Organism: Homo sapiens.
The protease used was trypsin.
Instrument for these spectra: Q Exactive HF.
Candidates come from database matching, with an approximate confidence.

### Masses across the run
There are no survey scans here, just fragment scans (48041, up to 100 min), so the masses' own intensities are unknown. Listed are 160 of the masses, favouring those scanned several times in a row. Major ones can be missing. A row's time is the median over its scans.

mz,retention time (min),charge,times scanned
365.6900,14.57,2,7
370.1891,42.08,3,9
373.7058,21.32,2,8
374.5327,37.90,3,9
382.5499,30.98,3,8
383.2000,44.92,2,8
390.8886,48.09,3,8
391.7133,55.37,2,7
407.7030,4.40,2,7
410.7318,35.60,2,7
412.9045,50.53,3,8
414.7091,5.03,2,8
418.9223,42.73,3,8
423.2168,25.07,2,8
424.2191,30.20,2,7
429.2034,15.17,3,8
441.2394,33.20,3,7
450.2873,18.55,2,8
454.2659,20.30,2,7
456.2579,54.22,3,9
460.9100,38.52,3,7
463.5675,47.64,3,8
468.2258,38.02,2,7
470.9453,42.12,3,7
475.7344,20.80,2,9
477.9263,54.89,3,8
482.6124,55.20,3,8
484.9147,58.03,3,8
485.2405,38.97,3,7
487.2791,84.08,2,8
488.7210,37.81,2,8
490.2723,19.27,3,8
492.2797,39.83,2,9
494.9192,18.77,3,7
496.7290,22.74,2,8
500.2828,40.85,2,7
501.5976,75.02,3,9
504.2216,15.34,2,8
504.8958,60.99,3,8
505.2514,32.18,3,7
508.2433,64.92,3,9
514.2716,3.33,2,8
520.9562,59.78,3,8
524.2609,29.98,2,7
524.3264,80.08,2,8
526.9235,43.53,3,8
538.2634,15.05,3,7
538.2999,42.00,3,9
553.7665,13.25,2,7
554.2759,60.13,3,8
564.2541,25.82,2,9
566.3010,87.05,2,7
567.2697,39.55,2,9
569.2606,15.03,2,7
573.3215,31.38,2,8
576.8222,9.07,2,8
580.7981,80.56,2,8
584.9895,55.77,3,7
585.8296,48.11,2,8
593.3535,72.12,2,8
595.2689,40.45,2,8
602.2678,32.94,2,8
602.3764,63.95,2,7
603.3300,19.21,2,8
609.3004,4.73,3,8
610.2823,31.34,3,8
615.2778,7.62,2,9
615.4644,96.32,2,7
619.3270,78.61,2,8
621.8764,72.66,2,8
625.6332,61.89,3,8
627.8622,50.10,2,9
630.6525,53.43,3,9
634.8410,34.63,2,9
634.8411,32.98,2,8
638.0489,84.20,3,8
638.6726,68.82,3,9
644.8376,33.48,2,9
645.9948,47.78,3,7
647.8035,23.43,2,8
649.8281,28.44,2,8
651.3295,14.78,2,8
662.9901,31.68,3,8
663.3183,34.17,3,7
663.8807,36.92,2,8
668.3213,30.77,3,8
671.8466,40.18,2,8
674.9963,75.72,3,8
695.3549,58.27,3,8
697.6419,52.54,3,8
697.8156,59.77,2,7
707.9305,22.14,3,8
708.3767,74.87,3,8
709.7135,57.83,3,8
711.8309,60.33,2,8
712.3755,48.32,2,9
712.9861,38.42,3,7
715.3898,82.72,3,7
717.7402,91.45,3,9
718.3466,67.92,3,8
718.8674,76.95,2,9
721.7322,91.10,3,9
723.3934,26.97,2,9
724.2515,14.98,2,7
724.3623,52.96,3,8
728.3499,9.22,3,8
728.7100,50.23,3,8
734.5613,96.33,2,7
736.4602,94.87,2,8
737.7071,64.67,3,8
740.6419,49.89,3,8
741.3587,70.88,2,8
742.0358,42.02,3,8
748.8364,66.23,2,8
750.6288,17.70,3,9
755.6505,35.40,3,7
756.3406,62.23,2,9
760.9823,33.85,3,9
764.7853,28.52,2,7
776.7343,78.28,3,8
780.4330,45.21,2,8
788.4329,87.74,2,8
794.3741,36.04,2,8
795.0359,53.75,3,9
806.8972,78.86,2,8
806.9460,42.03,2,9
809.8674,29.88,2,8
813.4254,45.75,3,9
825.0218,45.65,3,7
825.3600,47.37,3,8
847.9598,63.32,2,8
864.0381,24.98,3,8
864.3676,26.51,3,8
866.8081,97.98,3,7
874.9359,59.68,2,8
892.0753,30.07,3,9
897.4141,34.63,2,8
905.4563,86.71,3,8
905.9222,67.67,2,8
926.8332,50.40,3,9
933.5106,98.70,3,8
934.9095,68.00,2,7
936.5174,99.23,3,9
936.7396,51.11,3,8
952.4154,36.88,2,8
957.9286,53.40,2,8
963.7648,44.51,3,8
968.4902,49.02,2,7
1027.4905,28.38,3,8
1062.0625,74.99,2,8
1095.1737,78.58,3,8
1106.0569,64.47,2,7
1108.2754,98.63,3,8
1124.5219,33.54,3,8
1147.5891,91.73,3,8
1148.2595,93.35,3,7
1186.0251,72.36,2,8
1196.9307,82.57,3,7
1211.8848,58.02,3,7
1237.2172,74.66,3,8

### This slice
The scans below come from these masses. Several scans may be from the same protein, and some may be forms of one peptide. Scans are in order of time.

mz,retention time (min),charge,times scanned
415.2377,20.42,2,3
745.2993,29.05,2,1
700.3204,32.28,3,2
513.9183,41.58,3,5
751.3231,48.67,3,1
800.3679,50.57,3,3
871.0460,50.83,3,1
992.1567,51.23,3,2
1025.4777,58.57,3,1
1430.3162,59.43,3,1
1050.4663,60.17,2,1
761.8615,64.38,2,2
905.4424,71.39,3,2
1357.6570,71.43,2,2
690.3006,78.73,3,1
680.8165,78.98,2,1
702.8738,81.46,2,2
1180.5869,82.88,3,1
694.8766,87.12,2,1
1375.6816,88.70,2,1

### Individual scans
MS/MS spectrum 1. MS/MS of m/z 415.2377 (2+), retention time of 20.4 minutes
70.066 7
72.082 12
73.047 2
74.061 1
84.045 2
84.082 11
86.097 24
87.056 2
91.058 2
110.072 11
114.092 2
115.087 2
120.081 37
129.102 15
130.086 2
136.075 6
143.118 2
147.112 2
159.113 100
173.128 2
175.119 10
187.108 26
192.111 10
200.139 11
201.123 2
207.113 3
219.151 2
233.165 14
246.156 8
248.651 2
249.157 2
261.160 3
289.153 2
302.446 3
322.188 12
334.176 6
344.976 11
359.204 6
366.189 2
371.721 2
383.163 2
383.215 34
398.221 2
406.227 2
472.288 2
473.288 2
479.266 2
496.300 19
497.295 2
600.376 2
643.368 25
Explained peaks: 175.119 -> y1 +R | 246.156 -> y2 +A | 383.215 -> y3 +H | 496.300 -> y4 +L | 248.651 -> y4++ | 643.368 -> y5 +F | 322.188 -> y5++ | 371.721 -> y6++ +V | 187.108 -> b2 +SV | 334.176 -> b3 +F | 366.189 -> y3-NH3 | 159.113 -> a2 | 233.165 -> FL-CO internal | 261.160 -> FL internal | 398.221 -> FLH internal | 72.082 -> imm(V) | 86.097 -> imm(L/I) | 110.072 -> imm(H) | 120.081 -> imm(F)
First choice: SVFLHAR (99%)

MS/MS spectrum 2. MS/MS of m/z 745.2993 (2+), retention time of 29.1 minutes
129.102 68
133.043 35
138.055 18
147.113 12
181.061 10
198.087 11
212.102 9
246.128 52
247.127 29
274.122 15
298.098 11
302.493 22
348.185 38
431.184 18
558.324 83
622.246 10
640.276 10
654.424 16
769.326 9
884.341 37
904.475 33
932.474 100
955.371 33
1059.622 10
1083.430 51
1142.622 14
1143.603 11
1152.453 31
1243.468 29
Explained peaks: 247.127 -> y2 +ID | 640.276 -> b5 | 769.326 -> b6 +E | 884.341 -> b7 +D | 955.371 -> b8 +A | 1083.430 -> b9 +Q | 1243.468 -> b10 +C[Carbamidomethyl] | 622.246 -> b10++ | 133.043 -> imm(C(cam))
First choice: KC[Carbamidomethyl]SYTEDAQC[Carbamidomethyl]ID (99%)

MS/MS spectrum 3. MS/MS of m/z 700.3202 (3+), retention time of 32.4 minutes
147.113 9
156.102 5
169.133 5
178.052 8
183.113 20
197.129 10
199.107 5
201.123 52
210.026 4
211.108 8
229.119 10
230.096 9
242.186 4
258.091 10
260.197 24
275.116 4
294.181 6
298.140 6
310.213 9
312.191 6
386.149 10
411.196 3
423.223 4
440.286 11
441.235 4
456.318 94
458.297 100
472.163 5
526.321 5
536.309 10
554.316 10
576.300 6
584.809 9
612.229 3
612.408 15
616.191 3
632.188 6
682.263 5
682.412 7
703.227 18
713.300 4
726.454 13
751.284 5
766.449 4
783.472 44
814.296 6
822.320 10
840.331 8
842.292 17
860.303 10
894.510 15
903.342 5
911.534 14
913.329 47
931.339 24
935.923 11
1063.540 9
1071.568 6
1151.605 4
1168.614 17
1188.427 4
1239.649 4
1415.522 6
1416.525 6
Explained peaks: 147.113 -> y1 +K | 260.197 -> y2 +L | 456.318 -> y4 +PV | 612.408 -> y6 +GV | 726.454 -> y7 +N | 783.472 -> y8 +G | 911.534 -> y9 +Q | 1071.568 -> y10 +C[Carbamidomethyl] | 1168.614 -> y11 +P | 584.809 -> y11++ | 1239.649 -> y12 +A | 935.923 -> y17++ | 229.119 -> b2 +EV | 860.303 -> b7 | 931.339 -> b8 +A | 1188.427 -> b10 +PC[Carbamidomethyl] | 822.320 -> b15++ | 242.186 -> y2-H2O | 766.449 -> y8-NH3 | 894.510 -> y9-NH3 | 576.300 -> y11-NH3++ | 211.108 -> b2-H2O | 298.140 -> b3-H2O | 682.263 -> b6-H2O | 842.292 -> b7-H2O | 913.329 -> b8-H2O | 201.123 -> a2 | 903.342 -> a8 | 169.133 -> VP-CO internal | 197.129 -> VP internal | 230.096 -> PC[Carbamidomethyl]-CO internal | 258.091 -> PC[Carbamidomethyl] internal | 310.213 -> PVL internal | 386.149 -> PC[Carbamidomethyl]Q internal | 472.163 -> SSC[Carbamidomethyl]H internal
First choice: EVSSC[Carbamidomethyl]HC[Carbamidomethyl]APC[Carbamidomethyl]QGNGVPVLK (99%)

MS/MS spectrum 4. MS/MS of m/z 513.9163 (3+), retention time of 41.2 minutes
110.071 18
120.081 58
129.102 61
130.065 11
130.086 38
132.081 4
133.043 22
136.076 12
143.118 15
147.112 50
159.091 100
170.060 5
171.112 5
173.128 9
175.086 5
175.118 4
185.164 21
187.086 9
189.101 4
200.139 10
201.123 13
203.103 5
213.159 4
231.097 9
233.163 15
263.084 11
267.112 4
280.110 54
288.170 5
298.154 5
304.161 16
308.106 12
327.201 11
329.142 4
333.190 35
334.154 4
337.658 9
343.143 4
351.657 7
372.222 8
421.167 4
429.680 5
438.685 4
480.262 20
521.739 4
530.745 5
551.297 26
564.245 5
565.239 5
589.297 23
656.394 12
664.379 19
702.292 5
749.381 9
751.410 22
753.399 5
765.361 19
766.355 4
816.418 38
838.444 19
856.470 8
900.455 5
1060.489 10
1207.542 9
Explained peaks: 147.112 -> y1 +K | 333.190 -> y2 +W | 480.262 -> y3 +F | 551.297 -> y4 +A | 664.379 -> y5 +L | 751.410 -> y6 +S | 838.444 -> y7 +S | 308.106 -> b2 +C[Carbamidomethyl]F | 565.239 -> b4 +KE | 702.292 -> b5 +H | 351.657 -> b5++ | 438.685 -> b7++ +SS | 1060.489 -> b9 +LA | 530.745 -> b9++ | 1207.542 -> b10 +F | 129.102 -> y1-H2O | 130.086 -> y1-NH3 | 343.143 -> b5-NH3++ | 429.680 -> b7-H2O++ | 521.739 -> b9-H2O++ | 133.043 -> a1 | 280.110 -> a2 | 173.128 -> SL-CO internal | 201.123 -> SL internal | 334.154 -> FW internal | 110.071 -> imm(H) | 120.081 -> imm(F) | 159.091 -> imm(W)
First choice: C[Carbamidomethyl]FKEHSSLAFWK (99%)

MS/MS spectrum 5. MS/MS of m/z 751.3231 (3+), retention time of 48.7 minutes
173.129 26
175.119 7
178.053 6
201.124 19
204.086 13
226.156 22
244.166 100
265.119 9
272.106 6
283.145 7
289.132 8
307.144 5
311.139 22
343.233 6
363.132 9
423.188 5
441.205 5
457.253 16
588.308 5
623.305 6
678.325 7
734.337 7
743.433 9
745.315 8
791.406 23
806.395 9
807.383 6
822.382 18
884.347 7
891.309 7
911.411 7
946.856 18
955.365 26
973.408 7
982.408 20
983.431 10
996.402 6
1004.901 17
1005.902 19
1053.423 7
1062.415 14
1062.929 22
Explained peaks: 244.166 -> y2 +PK | 343.233 -> y3 +V | 743.433 -> y7 | 982.408 -> y17++ | 1062.415 -> y18++ +C[Carbamidomethyl] | 289.132 -> b2 +KC[Carbamidomethyl] | 884.347 -> b7 | 955.365 -> b8 +A | 1004.901 -> b17++ | 1053.423 -> b18++ +P | 226.156 -> y2-H2O | 973.408 -> y17-H2O++ | 272.106 -> b2-NH3 | 946.856 -> b16-NH3++ | 996.402 -> b17-NH3++ | 745.315 -> precursor-H2O+++ | 265.119 -> YT internal
First choice: KC[Carbamidomethyl]SYTEDAQC[Carbamidomethyl]IDGTIEVPK with a calcium ion in place of two protons (+37.947 Da) (unlocalised) (40%); else something else (60%)

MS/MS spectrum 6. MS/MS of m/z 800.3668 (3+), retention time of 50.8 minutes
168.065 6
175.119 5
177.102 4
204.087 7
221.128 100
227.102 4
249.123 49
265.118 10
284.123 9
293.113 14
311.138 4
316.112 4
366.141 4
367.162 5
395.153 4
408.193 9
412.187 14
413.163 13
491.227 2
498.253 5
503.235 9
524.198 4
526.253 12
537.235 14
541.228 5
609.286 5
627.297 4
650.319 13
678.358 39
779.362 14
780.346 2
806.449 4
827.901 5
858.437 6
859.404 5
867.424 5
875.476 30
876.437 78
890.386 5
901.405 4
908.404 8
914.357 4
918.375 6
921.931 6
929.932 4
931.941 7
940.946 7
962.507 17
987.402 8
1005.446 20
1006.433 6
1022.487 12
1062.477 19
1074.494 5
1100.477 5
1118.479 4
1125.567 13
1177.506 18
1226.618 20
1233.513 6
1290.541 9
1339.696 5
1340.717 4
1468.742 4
Explained peaks: 175.119 -> y1 +R | 678.358 -> y6 | 806.449 -> y7 +K | 929.932 -> y16++ | 249.123 -> b2 +TF | 412.187 -> b3 +Y | 541.228 -> b4 +E | 650.319 -> y11-H2O++ | 221.128 -> a2 | 316.112 -> GEE internal
First choice: TFYEP[Oxidation]GEEITYSC[Carbamidomethyl]KPGYVSR (35%); else something else (65%)

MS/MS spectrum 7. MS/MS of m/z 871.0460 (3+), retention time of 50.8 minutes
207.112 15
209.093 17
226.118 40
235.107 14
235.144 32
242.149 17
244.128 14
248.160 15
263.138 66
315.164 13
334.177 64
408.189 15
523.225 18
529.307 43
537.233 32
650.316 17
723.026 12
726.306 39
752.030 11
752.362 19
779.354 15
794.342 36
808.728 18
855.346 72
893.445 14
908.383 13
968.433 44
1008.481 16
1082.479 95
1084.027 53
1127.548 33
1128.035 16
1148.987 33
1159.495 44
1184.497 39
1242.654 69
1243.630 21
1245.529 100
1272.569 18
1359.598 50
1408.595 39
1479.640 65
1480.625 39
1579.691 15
Explained peaks: 248.160 -> y2 +TK | 408.189 -> y3 +C[Carbamidomethyl] | 537.233 -> y4 +E | 650.316 -> y5 +I | 779.354 -> y6 +E | 1159.495 -> y10 | 1272.569 -> y11 +L | 1359.598 -> y12 +S | 1579.691 -> y14 +GY | 1148.987 -> y20++ | 1184.497 -> y21++ +A | 244.128 -> b2 +DK | 315.164 -> b3 +A | 523.225 -> y9-NH3++ | 226.118 -> b2-H2O | 908.383 -> b17-NH3++
First choice: DKATFGC[Carbamidomethyl]HDGYSLD[Dehydrated]GPEEIEC[Carbamidomethyl]TK (55%); else DKATFGC[Carbamidomethyl]HDGYSLDGPE[Dehydrated]EIEC[Carbamidomethyl]TK (30%); else something else (15%)
These differ only in where the modification sits.

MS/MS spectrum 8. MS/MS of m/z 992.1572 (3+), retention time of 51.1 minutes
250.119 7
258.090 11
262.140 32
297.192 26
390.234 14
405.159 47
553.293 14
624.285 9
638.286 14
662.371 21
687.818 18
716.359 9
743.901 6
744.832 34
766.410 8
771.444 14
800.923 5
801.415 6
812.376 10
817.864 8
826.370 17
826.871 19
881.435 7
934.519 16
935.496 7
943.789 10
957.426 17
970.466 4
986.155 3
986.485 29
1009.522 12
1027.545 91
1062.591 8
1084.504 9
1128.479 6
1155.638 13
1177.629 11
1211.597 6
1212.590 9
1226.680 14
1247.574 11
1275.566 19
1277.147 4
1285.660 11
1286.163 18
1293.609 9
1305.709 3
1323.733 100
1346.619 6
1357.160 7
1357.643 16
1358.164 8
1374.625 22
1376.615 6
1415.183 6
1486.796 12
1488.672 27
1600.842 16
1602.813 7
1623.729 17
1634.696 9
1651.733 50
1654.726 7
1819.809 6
Explained peaks: 262.140 -> y2 +DK | 390.234 -> y3 +K | 553.293 -> y4 +Y | 716.359 -> y5 +Y | 1027.545 -> y8 +PTL | 1155.638 -> y9 +K | 1226.680 -> y10 +A | 1323.733 -> y11 +P | 662.371 -> y11++ | 1486.796 -> y12 +Y | 743.901 -> y12++ | 1600.842 -> y13 +N | 800.923 -> y13++ | 1009.522 -> y17++ | 1285.660 -> y22++ | 258.090 -> b2 +C[Carbamidomethyl]P | 405.159 -> b3 +F | 957.426 -> b8 | 1128.479 -> b10 +NG | 1275.566 -> b11 +F | 638.286 -> b11++ | 1374.625 -> b12 +V | 687.818 -> b12++ | 1488.672 -> b13 +N | 744.832 -> b13++ | 1651.733 -> b14 +Y | 826.370 -> b14++ | 1819.809 -> b16 +PA | 1211.597 -> b21++ | 1357.160 -> b23++ +YK | 1305.709 -> y11-H2O | 1277.147 -> y22-NH3++ | 1634.696 -> b14-NH3 | 817.864 -> b14-NH3++ | 1623.729 -> a14 | 986.155 -> precursor-H2O+++ | 986.485 -> precursor-NH3+++ | 297.192 -> PAK internal | 766.410 -> PTLYYK internal | 826.871 -> b14++ iso1 | 1286.163 -> y22++ iso1
First choice: C[Carbamidomethyl]PFPSRPDNGFVNYPAKPTLYYKDK (98%)

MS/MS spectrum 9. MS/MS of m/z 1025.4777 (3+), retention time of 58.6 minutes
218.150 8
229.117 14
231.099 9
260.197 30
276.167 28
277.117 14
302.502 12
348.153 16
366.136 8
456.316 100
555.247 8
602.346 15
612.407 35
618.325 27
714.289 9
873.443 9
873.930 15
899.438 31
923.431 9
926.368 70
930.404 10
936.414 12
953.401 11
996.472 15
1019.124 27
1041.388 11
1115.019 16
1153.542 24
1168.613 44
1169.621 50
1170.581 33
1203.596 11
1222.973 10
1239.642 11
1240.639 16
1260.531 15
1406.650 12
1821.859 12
Explained peaks: 260.197 -> y2 +LK | 456.316 -> y4 +PV | 612.407 -> y6 +GV | 1168.613 -> y11 | 1239.642 -> y12 +A | 1203.596 -> b10 | 953.401 -> b16++ | 1019.124 -> precursor-H2O+++ | 1169.621 -> y11 iso1 | 1240.639 -> y12 iso1
First choice: Q[Deamidated]ALEEFQKEVSSC[Carbamidomethyl]HC[Carbamidomethyl]APC[Carbamidomethyl]QGNGVPVLK isolated at M+1 (55%); else something else (45%)

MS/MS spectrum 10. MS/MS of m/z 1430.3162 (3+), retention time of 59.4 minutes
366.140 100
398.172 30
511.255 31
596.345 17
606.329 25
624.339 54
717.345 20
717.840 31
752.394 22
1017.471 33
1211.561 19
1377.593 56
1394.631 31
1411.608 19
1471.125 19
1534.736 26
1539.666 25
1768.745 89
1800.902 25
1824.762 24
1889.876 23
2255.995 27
Explained peaks: 717.345 -> y12++ | 1017.471 -> y17++ | 1377.593 -> y23++ | 1768.745 -> y30++ | 398.172 -> b3 +YAY | 511.255 -> b4 +L | 624.339 -> b5 +L | 752.394 -> b6 +Q | 1534.736 -> b13 | 606.329 -> b5-H2O | 596.345 -> a5
First choice: YAYLLQPSQFHGEPC[Carbamidomethyl]NFSDKEVEDC[Carbamidomethyl]VTNRPC[Carbamidomethyl]GSQVR isolated at M+1 (60%); else something else (40%)

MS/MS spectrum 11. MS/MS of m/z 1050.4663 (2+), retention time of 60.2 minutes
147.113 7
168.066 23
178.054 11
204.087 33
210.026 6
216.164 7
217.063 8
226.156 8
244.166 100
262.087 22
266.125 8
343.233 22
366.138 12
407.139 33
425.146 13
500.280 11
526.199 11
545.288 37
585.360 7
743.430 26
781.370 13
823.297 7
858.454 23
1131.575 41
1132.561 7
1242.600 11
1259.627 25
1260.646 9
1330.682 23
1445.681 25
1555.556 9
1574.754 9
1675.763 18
Explained peaks: 147.113 -> y1 +K | 244.166 -> y2 +P | 343.233 -> y3 +V | 585.360 -> y5 +IE | 743.430 -> y7 +GT | 858.454 -> y8 +D | 1131.575 -> y10 +C[Carbamidomethyl]I | 1259.627 -> y11 +Q | 1330.682 -> y12 +A | 1445.681 -> y13 +D | 1574.754 -> y14 +E | 1675.763 -> y15 +T | 262.087 -> b2 +C[Propionamide]S | 425.146 -> b3 +Y | 526.199 -> b4 +T | 226.156 -> y2-H2O | 1242.600 -> y11-NH3 | 407.139 -> b3-H2O | 823.297 -> b7-H2O
First choice: C[Propionamide]SYTEDAQC[Carbamidomethyl]IDGTIEVPK (75%); else something else (25%)

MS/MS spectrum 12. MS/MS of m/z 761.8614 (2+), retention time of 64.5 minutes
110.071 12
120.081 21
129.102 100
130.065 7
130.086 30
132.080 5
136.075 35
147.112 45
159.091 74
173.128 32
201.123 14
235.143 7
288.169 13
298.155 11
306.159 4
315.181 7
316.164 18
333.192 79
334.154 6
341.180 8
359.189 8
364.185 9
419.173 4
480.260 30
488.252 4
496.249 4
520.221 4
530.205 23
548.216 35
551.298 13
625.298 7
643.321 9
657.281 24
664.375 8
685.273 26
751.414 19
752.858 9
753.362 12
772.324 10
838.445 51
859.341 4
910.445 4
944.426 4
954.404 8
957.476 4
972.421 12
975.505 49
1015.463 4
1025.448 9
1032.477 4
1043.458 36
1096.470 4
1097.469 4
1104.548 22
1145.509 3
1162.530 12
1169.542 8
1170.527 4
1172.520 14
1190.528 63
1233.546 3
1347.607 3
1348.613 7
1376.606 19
Compared with scan 4, the neutral mass is about 17.02 Da lighter. Recurring here: that scan's y1, y2, y3, y4, y5, y6 and y7. Moved by the same mass: scan 4's b4 to 548.216, b5 to 685.273, b9 to 1043.458, b10 to 1190.528.
Explained peaks: 147.112 -> y1 +K | 333.192 -> y2 +W | 480.260 -> y3 +F | 551.298 -> y4 +A | 664.375 -> y5 +L | 751.414 -> y6 +S | 838.445 -> y7 +S | 975.505 -> y8 +H | 488.252 -> y8++ | 1104.548 -> y9 +E | 419.173 -> b3 +C[Pyro-carbamidomethyl]FK | 548.216 -> b4 +E | 685.273 -> b5 +H | 859.341 -> b7 +SS | 972.421 -> b8 +L | 1043.458 -> b9 +A | 1190.528 -> b10 +F | 1376.606 -> b11 +W | 129.102 -> y1-H2O | 130.086 -> y1-NH3 | 315.181 -> y2-H2O | 316.164 -> y2-NH3 | 530.205 -> b4-H2O | 954.404 -> b8-H2O | 1025.448 -> b9-H2O | 1172.520 -> b10-H2O | 520.221 -> a4 | 657.281 -> a5 | 944.426 -> a8 | 1015.463 -> a9 | 1162.530 -> a10 | 1348.613 -> a11 | 752.858 -> precursor-H2O++ | 173.128 -> SL-CO internal | 201.123 -> SL internal | 306.159 -> FW-CO internal | 334.154 -> FW internal | 110.071 -> imm(H) | 120.081 -> imm(F) | 159.091 -> imm(W) | 753.362 -> precursor-H2O++ iso1
First choice: C[Pyro-carbamidomethyl]FKEHSSLAFWK (70%); else something else (30%)

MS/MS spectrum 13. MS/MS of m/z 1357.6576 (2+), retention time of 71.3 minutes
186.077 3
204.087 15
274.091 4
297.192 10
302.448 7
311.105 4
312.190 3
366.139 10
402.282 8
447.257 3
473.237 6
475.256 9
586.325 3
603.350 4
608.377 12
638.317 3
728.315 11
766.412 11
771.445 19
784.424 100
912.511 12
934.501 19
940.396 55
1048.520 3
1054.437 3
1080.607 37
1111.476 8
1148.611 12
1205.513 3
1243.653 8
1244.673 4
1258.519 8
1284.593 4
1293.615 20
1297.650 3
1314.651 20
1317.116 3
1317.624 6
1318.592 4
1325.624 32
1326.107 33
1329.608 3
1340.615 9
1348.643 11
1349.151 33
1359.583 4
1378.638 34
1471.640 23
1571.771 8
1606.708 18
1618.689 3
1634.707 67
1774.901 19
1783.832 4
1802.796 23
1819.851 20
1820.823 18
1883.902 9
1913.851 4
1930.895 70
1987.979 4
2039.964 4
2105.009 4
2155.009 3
Explained peaks: 473.237 -> y3 +YYK | 586.325 -> y4 +L | 784.424 -> y6 +PT | 912.511 -> y7 +K | 1080.607 -> y9 +PA | 1243.653 -> y10 +Y | 1774.901 -> y15 | 728.315 -> b6 | 940.396 -> b8 +PD | 1054.437 -> b9 +N | 1111.476 -> b10 +G | 1258.519 -> b11 +F | 1471.640 -> b13 +VN | 1634.707 -> b14 +Y | 1802.796 -> b16 +PA | 1930.895 -> b17 +K | 1284.593 -> b22++ | 766.412 -> y6-H2O | 1913.851 -> b17-NH3 | 1606.708 -> a14 | 1348.643 -> precursor-H2O++ | 1349.151 -> precursor-NH3++ | 297.192 -> PAK internal | 312.190 -> PTL internal | 475.256 -> PTLY internal | 608.377 -> PAKPTL internal | 638.317 -> PTLYY internal
First choice: C[Pyro-carbamidomethyl]PFPSRPDNGFVNYPAKPTLYYK (65%); else something else (35%)

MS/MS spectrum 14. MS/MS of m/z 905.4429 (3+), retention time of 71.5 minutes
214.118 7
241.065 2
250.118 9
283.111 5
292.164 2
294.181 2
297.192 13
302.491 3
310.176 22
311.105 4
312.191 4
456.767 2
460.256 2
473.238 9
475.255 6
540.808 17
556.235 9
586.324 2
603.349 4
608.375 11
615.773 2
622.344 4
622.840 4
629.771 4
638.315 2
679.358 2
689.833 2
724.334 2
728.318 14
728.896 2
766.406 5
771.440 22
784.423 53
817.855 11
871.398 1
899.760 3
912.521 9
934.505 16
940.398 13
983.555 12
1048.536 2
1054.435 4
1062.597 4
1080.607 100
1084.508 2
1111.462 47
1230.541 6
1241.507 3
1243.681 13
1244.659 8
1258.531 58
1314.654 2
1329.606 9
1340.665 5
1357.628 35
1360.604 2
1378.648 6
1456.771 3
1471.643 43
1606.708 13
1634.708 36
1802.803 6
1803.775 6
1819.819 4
Explained peaks: 310.176 -> y2 +YK | 473.238 -> y3 +Y | 586.324 -> y4 +L | 784.423 -> y6 +PT | 912.521 -> y7 +K | 456.767 -> y7++ | 983.555 -> y8 +A | 1080.607 -> y9 +P | 540.808 -> y9++ | 1243.681 -> y10 +Y | 622.344 -> y10++ | 679.358 -> y11++ +N | 1456.771 -> y12 +V | 728.896 -> y12++ | 241.065 -> b2 +C[Pyro-carbamidomethyl]P | 728.318 -> b6 | 940.398 -> b8 +PD | 1054.435 -> b9 +N | 1111.462 -> b10 +G | 556.235 -> b10++ | 1258.531 -> b11 +F | 629.771 -> b11++ | 1471.643 -> b13 +VN | 1634.708 -> b14 +Y | 817.855 -> b14++ | 1802.803 -> b16 +PA | 292.164 -> y2-H2O | 766.406 -> y6-H2O | 1062.597 -> y9-H2O | 1241.507 -> b11-NH3 | 1230.541 -> a11 | 1606.708 -> a14 | 899.760 -> precursor-NH3+++ | 214.118 -> VN internal | 294.181 -> PTL-H2O internal | 297.192 -> PAK internal | 312.191 -> PTL internal | 460.256 -> YPAK internal | 475.255 -> PTLY internal | 608.375 -> PAKPTL internal | 638.315 -> PTLYY internal | 622.840 -> y10++ iso1
First choice: C[Pyro-carbamidomethyl]PFPSRPDNGFVNYPAKPTLYYK (70%); else something else (30%)

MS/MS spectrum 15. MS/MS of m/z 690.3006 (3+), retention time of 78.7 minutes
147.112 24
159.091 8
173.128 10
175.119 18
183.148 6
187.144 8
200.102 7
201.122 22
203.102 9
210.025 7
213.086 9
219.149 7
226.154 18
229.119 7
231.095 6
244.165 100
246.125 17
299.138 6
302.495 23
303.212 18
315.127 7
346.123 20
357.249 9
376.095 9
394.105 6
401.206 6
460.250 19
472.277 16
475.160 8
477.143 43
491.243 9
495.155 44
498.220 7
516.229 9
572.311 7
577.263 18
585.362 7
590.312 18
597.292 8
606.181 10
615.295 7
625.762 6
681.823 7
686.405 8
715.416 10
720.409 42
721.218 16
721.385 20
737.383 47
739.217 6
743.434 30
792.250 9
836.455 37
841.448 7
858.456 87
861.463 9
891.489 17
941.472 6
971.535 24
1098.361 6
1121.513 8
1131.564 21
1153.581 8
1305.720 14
Explained peaks: 147.112 -> y1 +K | 244.165 -> y2 +P | 472.277 -> y4 +EV | 585.362 -> y5 +I | 686.405 -> y6 +T | 743.434 -> y7 +G | 858.456 -> y8 +D | 971.535 -> y9 +I | 1131.564 -> y10 +C[Carbamidomethyl] | 394.105 -> b3 +C[Pyro-carbamidomethyl]SY | 495.155 -> b4 +T | 739.217 -> b6 +ED | 1098.361 -> b9 +AQC[Carbamidomethyl] | 226.154 -> y2-H2O | 376.095 -> b3-H2O | 477.143 -> b4-H2O | 606.181 -> b5-H2O | 721.218 -> b6-H2O | 792.250 -> b7-H2O | 200.102 -> AQ internal | 201.122 -> ID-CO internal | 203.102 -> TE-CO internal | 213.086 -> TE-H2O internal | 229.119 -> ID internal | 231.095 -> TE internal | 315.127 -> DAQ internal | 346.123 -> TED internal | 475.160 -> DAQC[Carbamidomethyl] internal
First choice: C[Pyro-carbamidomethyl]SYTEDAQC[Carbamidomethyl]IDGTIEVPK (70%); else something else (30%)

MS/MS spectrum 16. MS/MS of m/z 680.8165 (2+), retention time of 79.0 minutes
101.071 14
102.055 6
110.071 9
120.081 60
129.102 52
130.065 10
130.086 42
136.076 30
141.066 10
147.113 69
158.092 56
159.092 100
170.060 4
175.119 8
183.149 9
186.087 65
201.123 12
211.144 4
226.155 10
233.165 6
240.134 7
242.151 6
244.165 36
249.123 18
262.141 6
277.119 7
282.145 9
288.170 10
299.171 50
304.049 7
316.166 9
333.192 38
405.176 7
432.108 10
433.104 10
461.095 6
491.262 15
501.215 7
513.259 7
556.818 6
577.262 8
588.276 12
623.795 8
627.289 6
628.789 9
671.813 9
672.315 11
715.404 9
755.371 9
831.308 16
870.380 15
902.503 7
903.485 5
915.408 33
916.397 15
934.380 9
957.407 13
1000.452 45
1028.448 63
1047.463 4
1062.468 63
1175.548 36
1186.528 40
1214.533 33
Explained peaks: 175.119 -> y1 +R | 1062.468 -> y9 | 1175.548 -> y10 +L | 588.276 -> y10++ | 186.087 -> b2 +QG | 299.171 -> b3 +L | 957.407 -> b9 | 282.145 -> b3-NH3 | 101.071 -> a1 | 158.092 -> a2 | 671.813 -> precursor-H2O++ | 110.071 -> imm(H) | 672.315 -> precursor-H2O++ iso1
First choice: QGLSHTADM[Oxidation]QTR (90%)

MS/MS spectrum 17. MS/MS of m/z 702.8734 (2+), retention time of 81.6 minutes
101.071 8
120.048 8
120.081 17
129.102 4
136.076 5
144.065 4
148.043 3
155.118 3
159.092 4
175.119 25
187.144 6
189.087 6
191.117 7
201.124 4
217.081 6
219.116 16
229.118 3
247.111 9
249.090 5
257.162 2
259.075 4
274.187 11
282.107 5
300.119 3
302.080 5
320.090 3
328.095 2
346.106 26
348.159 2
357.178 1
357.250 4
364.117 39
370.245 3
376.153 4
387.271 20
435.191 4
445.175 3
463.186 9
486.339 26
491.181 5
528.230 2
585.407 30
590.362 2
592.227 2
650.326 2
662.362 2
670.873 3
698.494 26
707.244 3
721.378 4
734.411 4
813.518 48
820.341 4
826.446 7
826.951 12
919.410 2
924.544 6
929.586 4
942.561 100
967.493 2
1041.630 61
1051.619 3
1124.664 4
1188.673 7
Explained peaks: 175.119 -> y1 +R | 274.187 -> y2 +V | 387.271 -> y3 +L | 486.339 -> y4 +V | 585.407 -> y5 +V | 698.494 -> y6 +L | 813.518 -> y7 +D | 942.561 -> y8 +E | 1041.630 -> y9 +V | 1188.673 -> y10 +M[Oxidation] | 217.081 -> b2 +DT | 364.117 -> b3 +M[Oxidation] | 463.186 -> b4 +V | 592.227 -> b5 +E | 820.341 -> b7 +DL | 919.410 -> b8 +V | 257.162 -> y2-NH3 | 370.245 -> y3-NH3 | 924.544 -> y8-H2O | 1124.664 -> y10-CH4SO | 300.119 -> b3-CH4SO | 346.106 -> b3-H2O | 445.175 -> b4-H2O | 528.230 -> b5-CH4SO | 189.087 -> a2 | 435.191 -> a4 | 670.873 -> precursor-CH4SO++ | 201.124 -> VE-CO internal | 219.116 -> M[Oxidation]V-CO internal | 229.118 -> VE internal | 247.111 -> M[Oxidation]V internal | 249.090 -> TM[Oxidation] internal | 348.159 -> TM[Oxidation]V internal | 376.153 -> M[Oxidation]VE internal | 491.181 -> M[Oxidation]VED internal
First choice: DTM[Oxidation]VEDLVVLVR (99%)

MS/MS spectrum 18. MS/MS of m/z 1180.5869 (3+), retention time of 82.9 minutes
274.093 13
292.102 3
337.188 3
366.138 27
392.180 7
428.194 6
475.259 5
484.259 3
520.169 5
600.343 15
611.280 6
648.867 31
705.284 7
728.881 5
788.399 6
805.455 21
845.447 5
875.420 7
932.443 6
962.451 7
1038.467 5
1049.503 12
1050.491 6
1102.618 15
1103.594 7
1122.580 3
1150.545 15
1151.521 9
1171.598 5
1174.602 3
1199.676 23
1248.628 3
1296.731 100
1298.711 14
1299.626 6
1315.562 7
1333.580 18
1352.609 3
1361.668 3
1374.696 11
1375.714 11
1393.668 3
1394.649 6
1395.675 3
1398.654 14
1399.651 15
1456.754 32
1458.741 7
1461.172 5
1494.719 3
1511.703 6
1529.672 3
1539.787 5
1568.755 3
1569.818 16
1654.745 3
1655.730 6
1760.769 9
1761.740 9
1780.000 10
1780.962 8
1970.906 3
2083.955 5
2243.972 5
Explained peaks: 805.455 -> y7 | 1102.618 -> y10 +PSI | 1199.676 -> y11 +P | 600.343 -> y11++ | 1296.731 -> y12 +P | 648.867 -> y12++ | 1456.754 -> y13 +C[Carbamidomethyl] | 728.881 -> y13++ | 1569.818 -> y14 +I | 1780.000 -> y16 +PI | 520.169 -> b4 | 705.284 -> b6 +GK | 1333.580 -> b11 | 1529.672 -> b13 +PV | 1760.769 -> b15 +C[Carbamidomethyl]A | 1970.906 -> b17 +PI | 2083.955 -> b18 +I | 2243.972 -> b19 +C[Carbamidomethyl] | 1315.562 -> b11-H2O | 1511.703 -> b13-H2O | 1174.602 -> precursor-H2O+++ | 428.194 -> PVC[Carbamidomethyl]A internal | 484.259 -> PIIC[Carbamidomethyl] internal
First choice: C[Carbamidomethyl]TEEGKW[Oxidation]SPELPVC[Carbamidomethyl]APIIC[Carbamidomethyl]PPPSIPTFATLR (35%); else something else (65%)

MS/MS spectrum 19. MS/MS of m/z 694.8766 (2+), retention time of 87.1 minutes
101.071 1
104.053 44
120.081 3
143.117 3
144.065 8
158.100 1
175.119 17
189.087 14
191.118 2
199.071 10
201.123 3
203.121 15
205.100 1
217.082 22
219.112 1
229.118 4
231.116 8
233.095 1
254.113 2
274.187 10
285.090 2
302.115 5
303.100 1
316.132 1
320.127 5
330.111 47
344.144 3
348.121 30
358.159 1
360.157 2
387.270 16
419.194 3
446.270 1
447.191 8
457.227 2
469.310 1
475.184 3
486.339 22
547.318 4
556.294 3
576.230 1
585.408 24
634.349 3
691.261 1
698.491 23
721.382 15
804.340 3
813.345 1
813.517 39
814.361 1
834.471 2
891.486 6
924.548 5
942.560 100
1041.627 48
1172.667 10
Against scan 17, this peptide measures about 15.99 Da lighter. The peaks in common include that scan's y2, y3, y4, y5, y6, y7, y8 and y9. Moved by the same mass: scan 17's b3 to 348.121, b4 to 447.191, b5 to 576.230, b7 to 804.340, y10 to 1172.667.
Explained peaks: 175.119 -> y1 +R | 274.187 -> y2 +V | 387.270 -> y3 +L | 486.339 -> y4 +V | 585.408 -> y5 +V | 698.491 -> y6 +L | 813.517 -> y7 +D | 942.560 -> y8 +E | 1041.627 -> y9 +V | 1172.667 -> y10 +M | 217.082 -> b2 +DT | 348.121 -> b3 +M | 447.191 -> b4 +V | 576.230 -> b5 +E | 691.261 -> b6 +D | 804.340 -> b7 +L | 469.310 -> y4-NH3 | 924.548 -> y8-H2O | 199.071 -> b2-H2O | 330.111 -> b3-H2O | 189.087 -> a2 | 320.127 -> a3 | 419.194 -> a4 | 201.123 -> VE-CO internal | 203.121 -> MV-CO internal | 205.100 -> TM-CO internal | 229.118 -> VE internal | 231.116 -> MV internal | 233.095 -> TM internal | 344.144 -> VED internal | 358.159 -> EDL internal | 360.157 -> MVE internal | 457.227 -> VEDL internal | 475.184 -> MVED internal | 104.053 -> imm(M)
First choice: DTMVEDLVVLVR (99%)

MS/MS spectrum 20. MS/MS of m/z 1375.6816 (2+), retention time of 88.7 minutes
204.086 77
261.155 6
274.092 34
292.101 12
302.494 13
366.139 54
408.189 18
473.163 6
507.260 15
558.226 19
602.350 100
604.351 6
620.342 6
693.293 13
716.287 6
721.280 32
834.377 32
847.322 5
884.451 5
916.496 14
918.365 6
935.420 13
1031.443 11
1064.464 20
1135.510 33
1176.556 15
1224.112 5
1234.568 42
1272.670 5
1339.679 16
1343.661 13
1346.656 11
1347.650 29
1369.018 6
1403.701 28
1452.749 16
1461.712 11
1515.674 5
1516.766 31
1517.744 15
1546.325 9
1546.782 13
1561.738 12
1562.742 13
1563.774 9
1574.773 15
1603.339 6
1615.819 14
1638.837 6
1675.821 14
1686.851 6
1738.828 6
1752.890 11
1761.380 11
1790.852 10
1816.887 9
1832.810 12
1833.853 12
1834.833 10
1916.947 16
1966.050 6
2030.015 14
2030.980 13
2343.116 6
Explained peaks: 261.155 -> y2 +NK | 408.189 -> y3 +M[Oxidation] | 507.260 -> y4 +V | 620.342 -> y5 +L | 884.451 -> y7 +YT | 1176.556 -> y9 +YE | 1346.656 -> y11 +GI | 1403.701 -> y12 +G | 1516.766 -> y13 +L | 1615.819 -> y14 +V | 1686.851 -> y15 +A | 1916.947 -> y17 +TE | 2030.015 -> y18 +I | 558.226 -> b5 | 721.280 -> b6 +Y | 834.377 -> b7 +I | 935.420 -> b8 +T | 1064.464 -> b9 +E | 1135.510 -> b10 +A | 1234.568 -> b11 +V | 1347.650 -> b12 +L | 1461.712 -> b14 +GG | 1574.773 -> b15 +I | 2343.116 -> b21 | 1339.679 -> y12-CH4SO | 1966.050 -> y18-CH4SO | 693.293 -> a6 | 1546.782 -> a15 | 1343.661 -> precursor-CH4SO++
First choice: DFGTHYITEAVLGGIYEYTLVM[Oxidation]NK (90%)

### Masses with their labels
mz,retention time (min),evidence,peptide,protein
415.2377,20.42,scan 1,SVFLHAR,C8B
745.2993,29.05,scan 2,KC[Carbamidomethyl]SYTEDAQC[Carbamidomethyl]ID,APOH
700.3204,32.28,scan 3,EVSSC[Carbamidomethyl]HC[Carbamidomethyl]APC[Carbamidomethyl]QGNGVPVLK,C8B
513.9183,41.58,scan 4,C[Carbamidomethyl]FKEHSSLAFWK,APOH
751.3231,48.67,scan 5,KC[Carbamidomethyl]SYTEDAQC[Carbamidomethyl]IDGTIEVPK with a calcium ion in place of two protons (+37.947 Da) (unlocalised) (only a guess),"APOH, if the peptide is right"
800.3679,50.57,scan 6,TFYEP[Oxidation]GEEITYSC[Carbamidomethyl]KPGYVSR (only a guess),"APOH, if the peptide is right"
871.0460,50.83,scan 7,DKATFGC[Carbamidomethyl]HDGYSLD[Dehydrated]GPEEIEC[Carbamidomethyl]TK (site uncertain),APOH
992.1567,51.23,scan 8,C[Carbamidomethyl]PFPSRPDNGFVNYPAKPTLYYKDK,APOH
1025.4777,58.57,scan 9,Q[Deamidated]ALEEFQKEVSSC[Carbamidomethyl]HC[Carbamidomethyl]APC[Carbamidomethyl]QGNGVPVLK isolated at M+1 (uncertain),"C8B, if the peptide is right"
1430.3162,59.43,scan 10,YAYLLQPSQFHGEPC[Carbamidomethyl]NFSDKEVEDC[Carbamidomethyl]VTNRPC[Carbamidomethyl]GSQVR isolated at M+1 (uncertain),"C8B, if the peptide is right"
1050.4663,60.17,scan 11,C[Propionamide]SYTEDAQC[Carbamidomethyl]IDGTIEVPK (uncertain),"APOH, if the peptide is right"
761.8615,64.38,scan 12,C[Pyro-carbamidomethyl]FKEHSSLAFWK (uncertain),"APOH, if the peptide is right"
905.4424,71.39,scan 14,C[Pyro-carbamidomethyl]PFPSRPDNGFVNYPAKPTLYYK (uncertain),"APOH, if the peptide is right"
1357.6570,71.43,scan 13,C[Pyro-carbamidomethyl]PFPSRPDNGFVNYPAKPTLYYK (uncertain),"APOH, if the peptide is right"
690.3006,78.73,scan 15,C[Pyro-carbamidomethyl]SYTEDAQC[Carbamidomethyl]IDGTIEVPK (uncertain),"APOH, if the peptide is right"
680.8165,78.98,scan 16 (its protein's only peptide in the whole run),QGLSHTADM[Oxidation]QTR,ATP8A2 (rests on one peptide)
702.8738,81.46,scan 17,DTM[Oxidation]VEDLVVLVR,C8B
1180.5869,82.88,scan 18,C[Carbamidomethyl]TEEGKW[Oxidation]SPELPVC[Carbamidomethyl]APIIC[Carbamidomethyl]PPPSIPTFATLR (only a guess),"APOH, if the peptide is right"
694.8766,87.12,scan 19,DTMVEDLVVLVR,C8B
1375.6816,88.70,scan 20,DFGTHYITEAVLGGIYEYTLVM[Oxidation]NK,C8B

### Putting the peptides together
- Scans 1, 3, 17, 19 and 20: 4 peptides of Complement component C8 beta chain (C8B, P07358). These scans cover residues 290-296, 339-362, 417-428 and 499-517 of its 591 residues. Scans 9 and 10 may belong here too.
- Scans 2, 4, 7 and 8: 4 peptides of Beta-2-glycoprotein 1 (APOH, P02749). These scans cover residues 205-250, 306-317 and 325-336 of its 345 residues. Scans 5, 6, 11, 12, 13, 14, 15 and 18 may belong here too.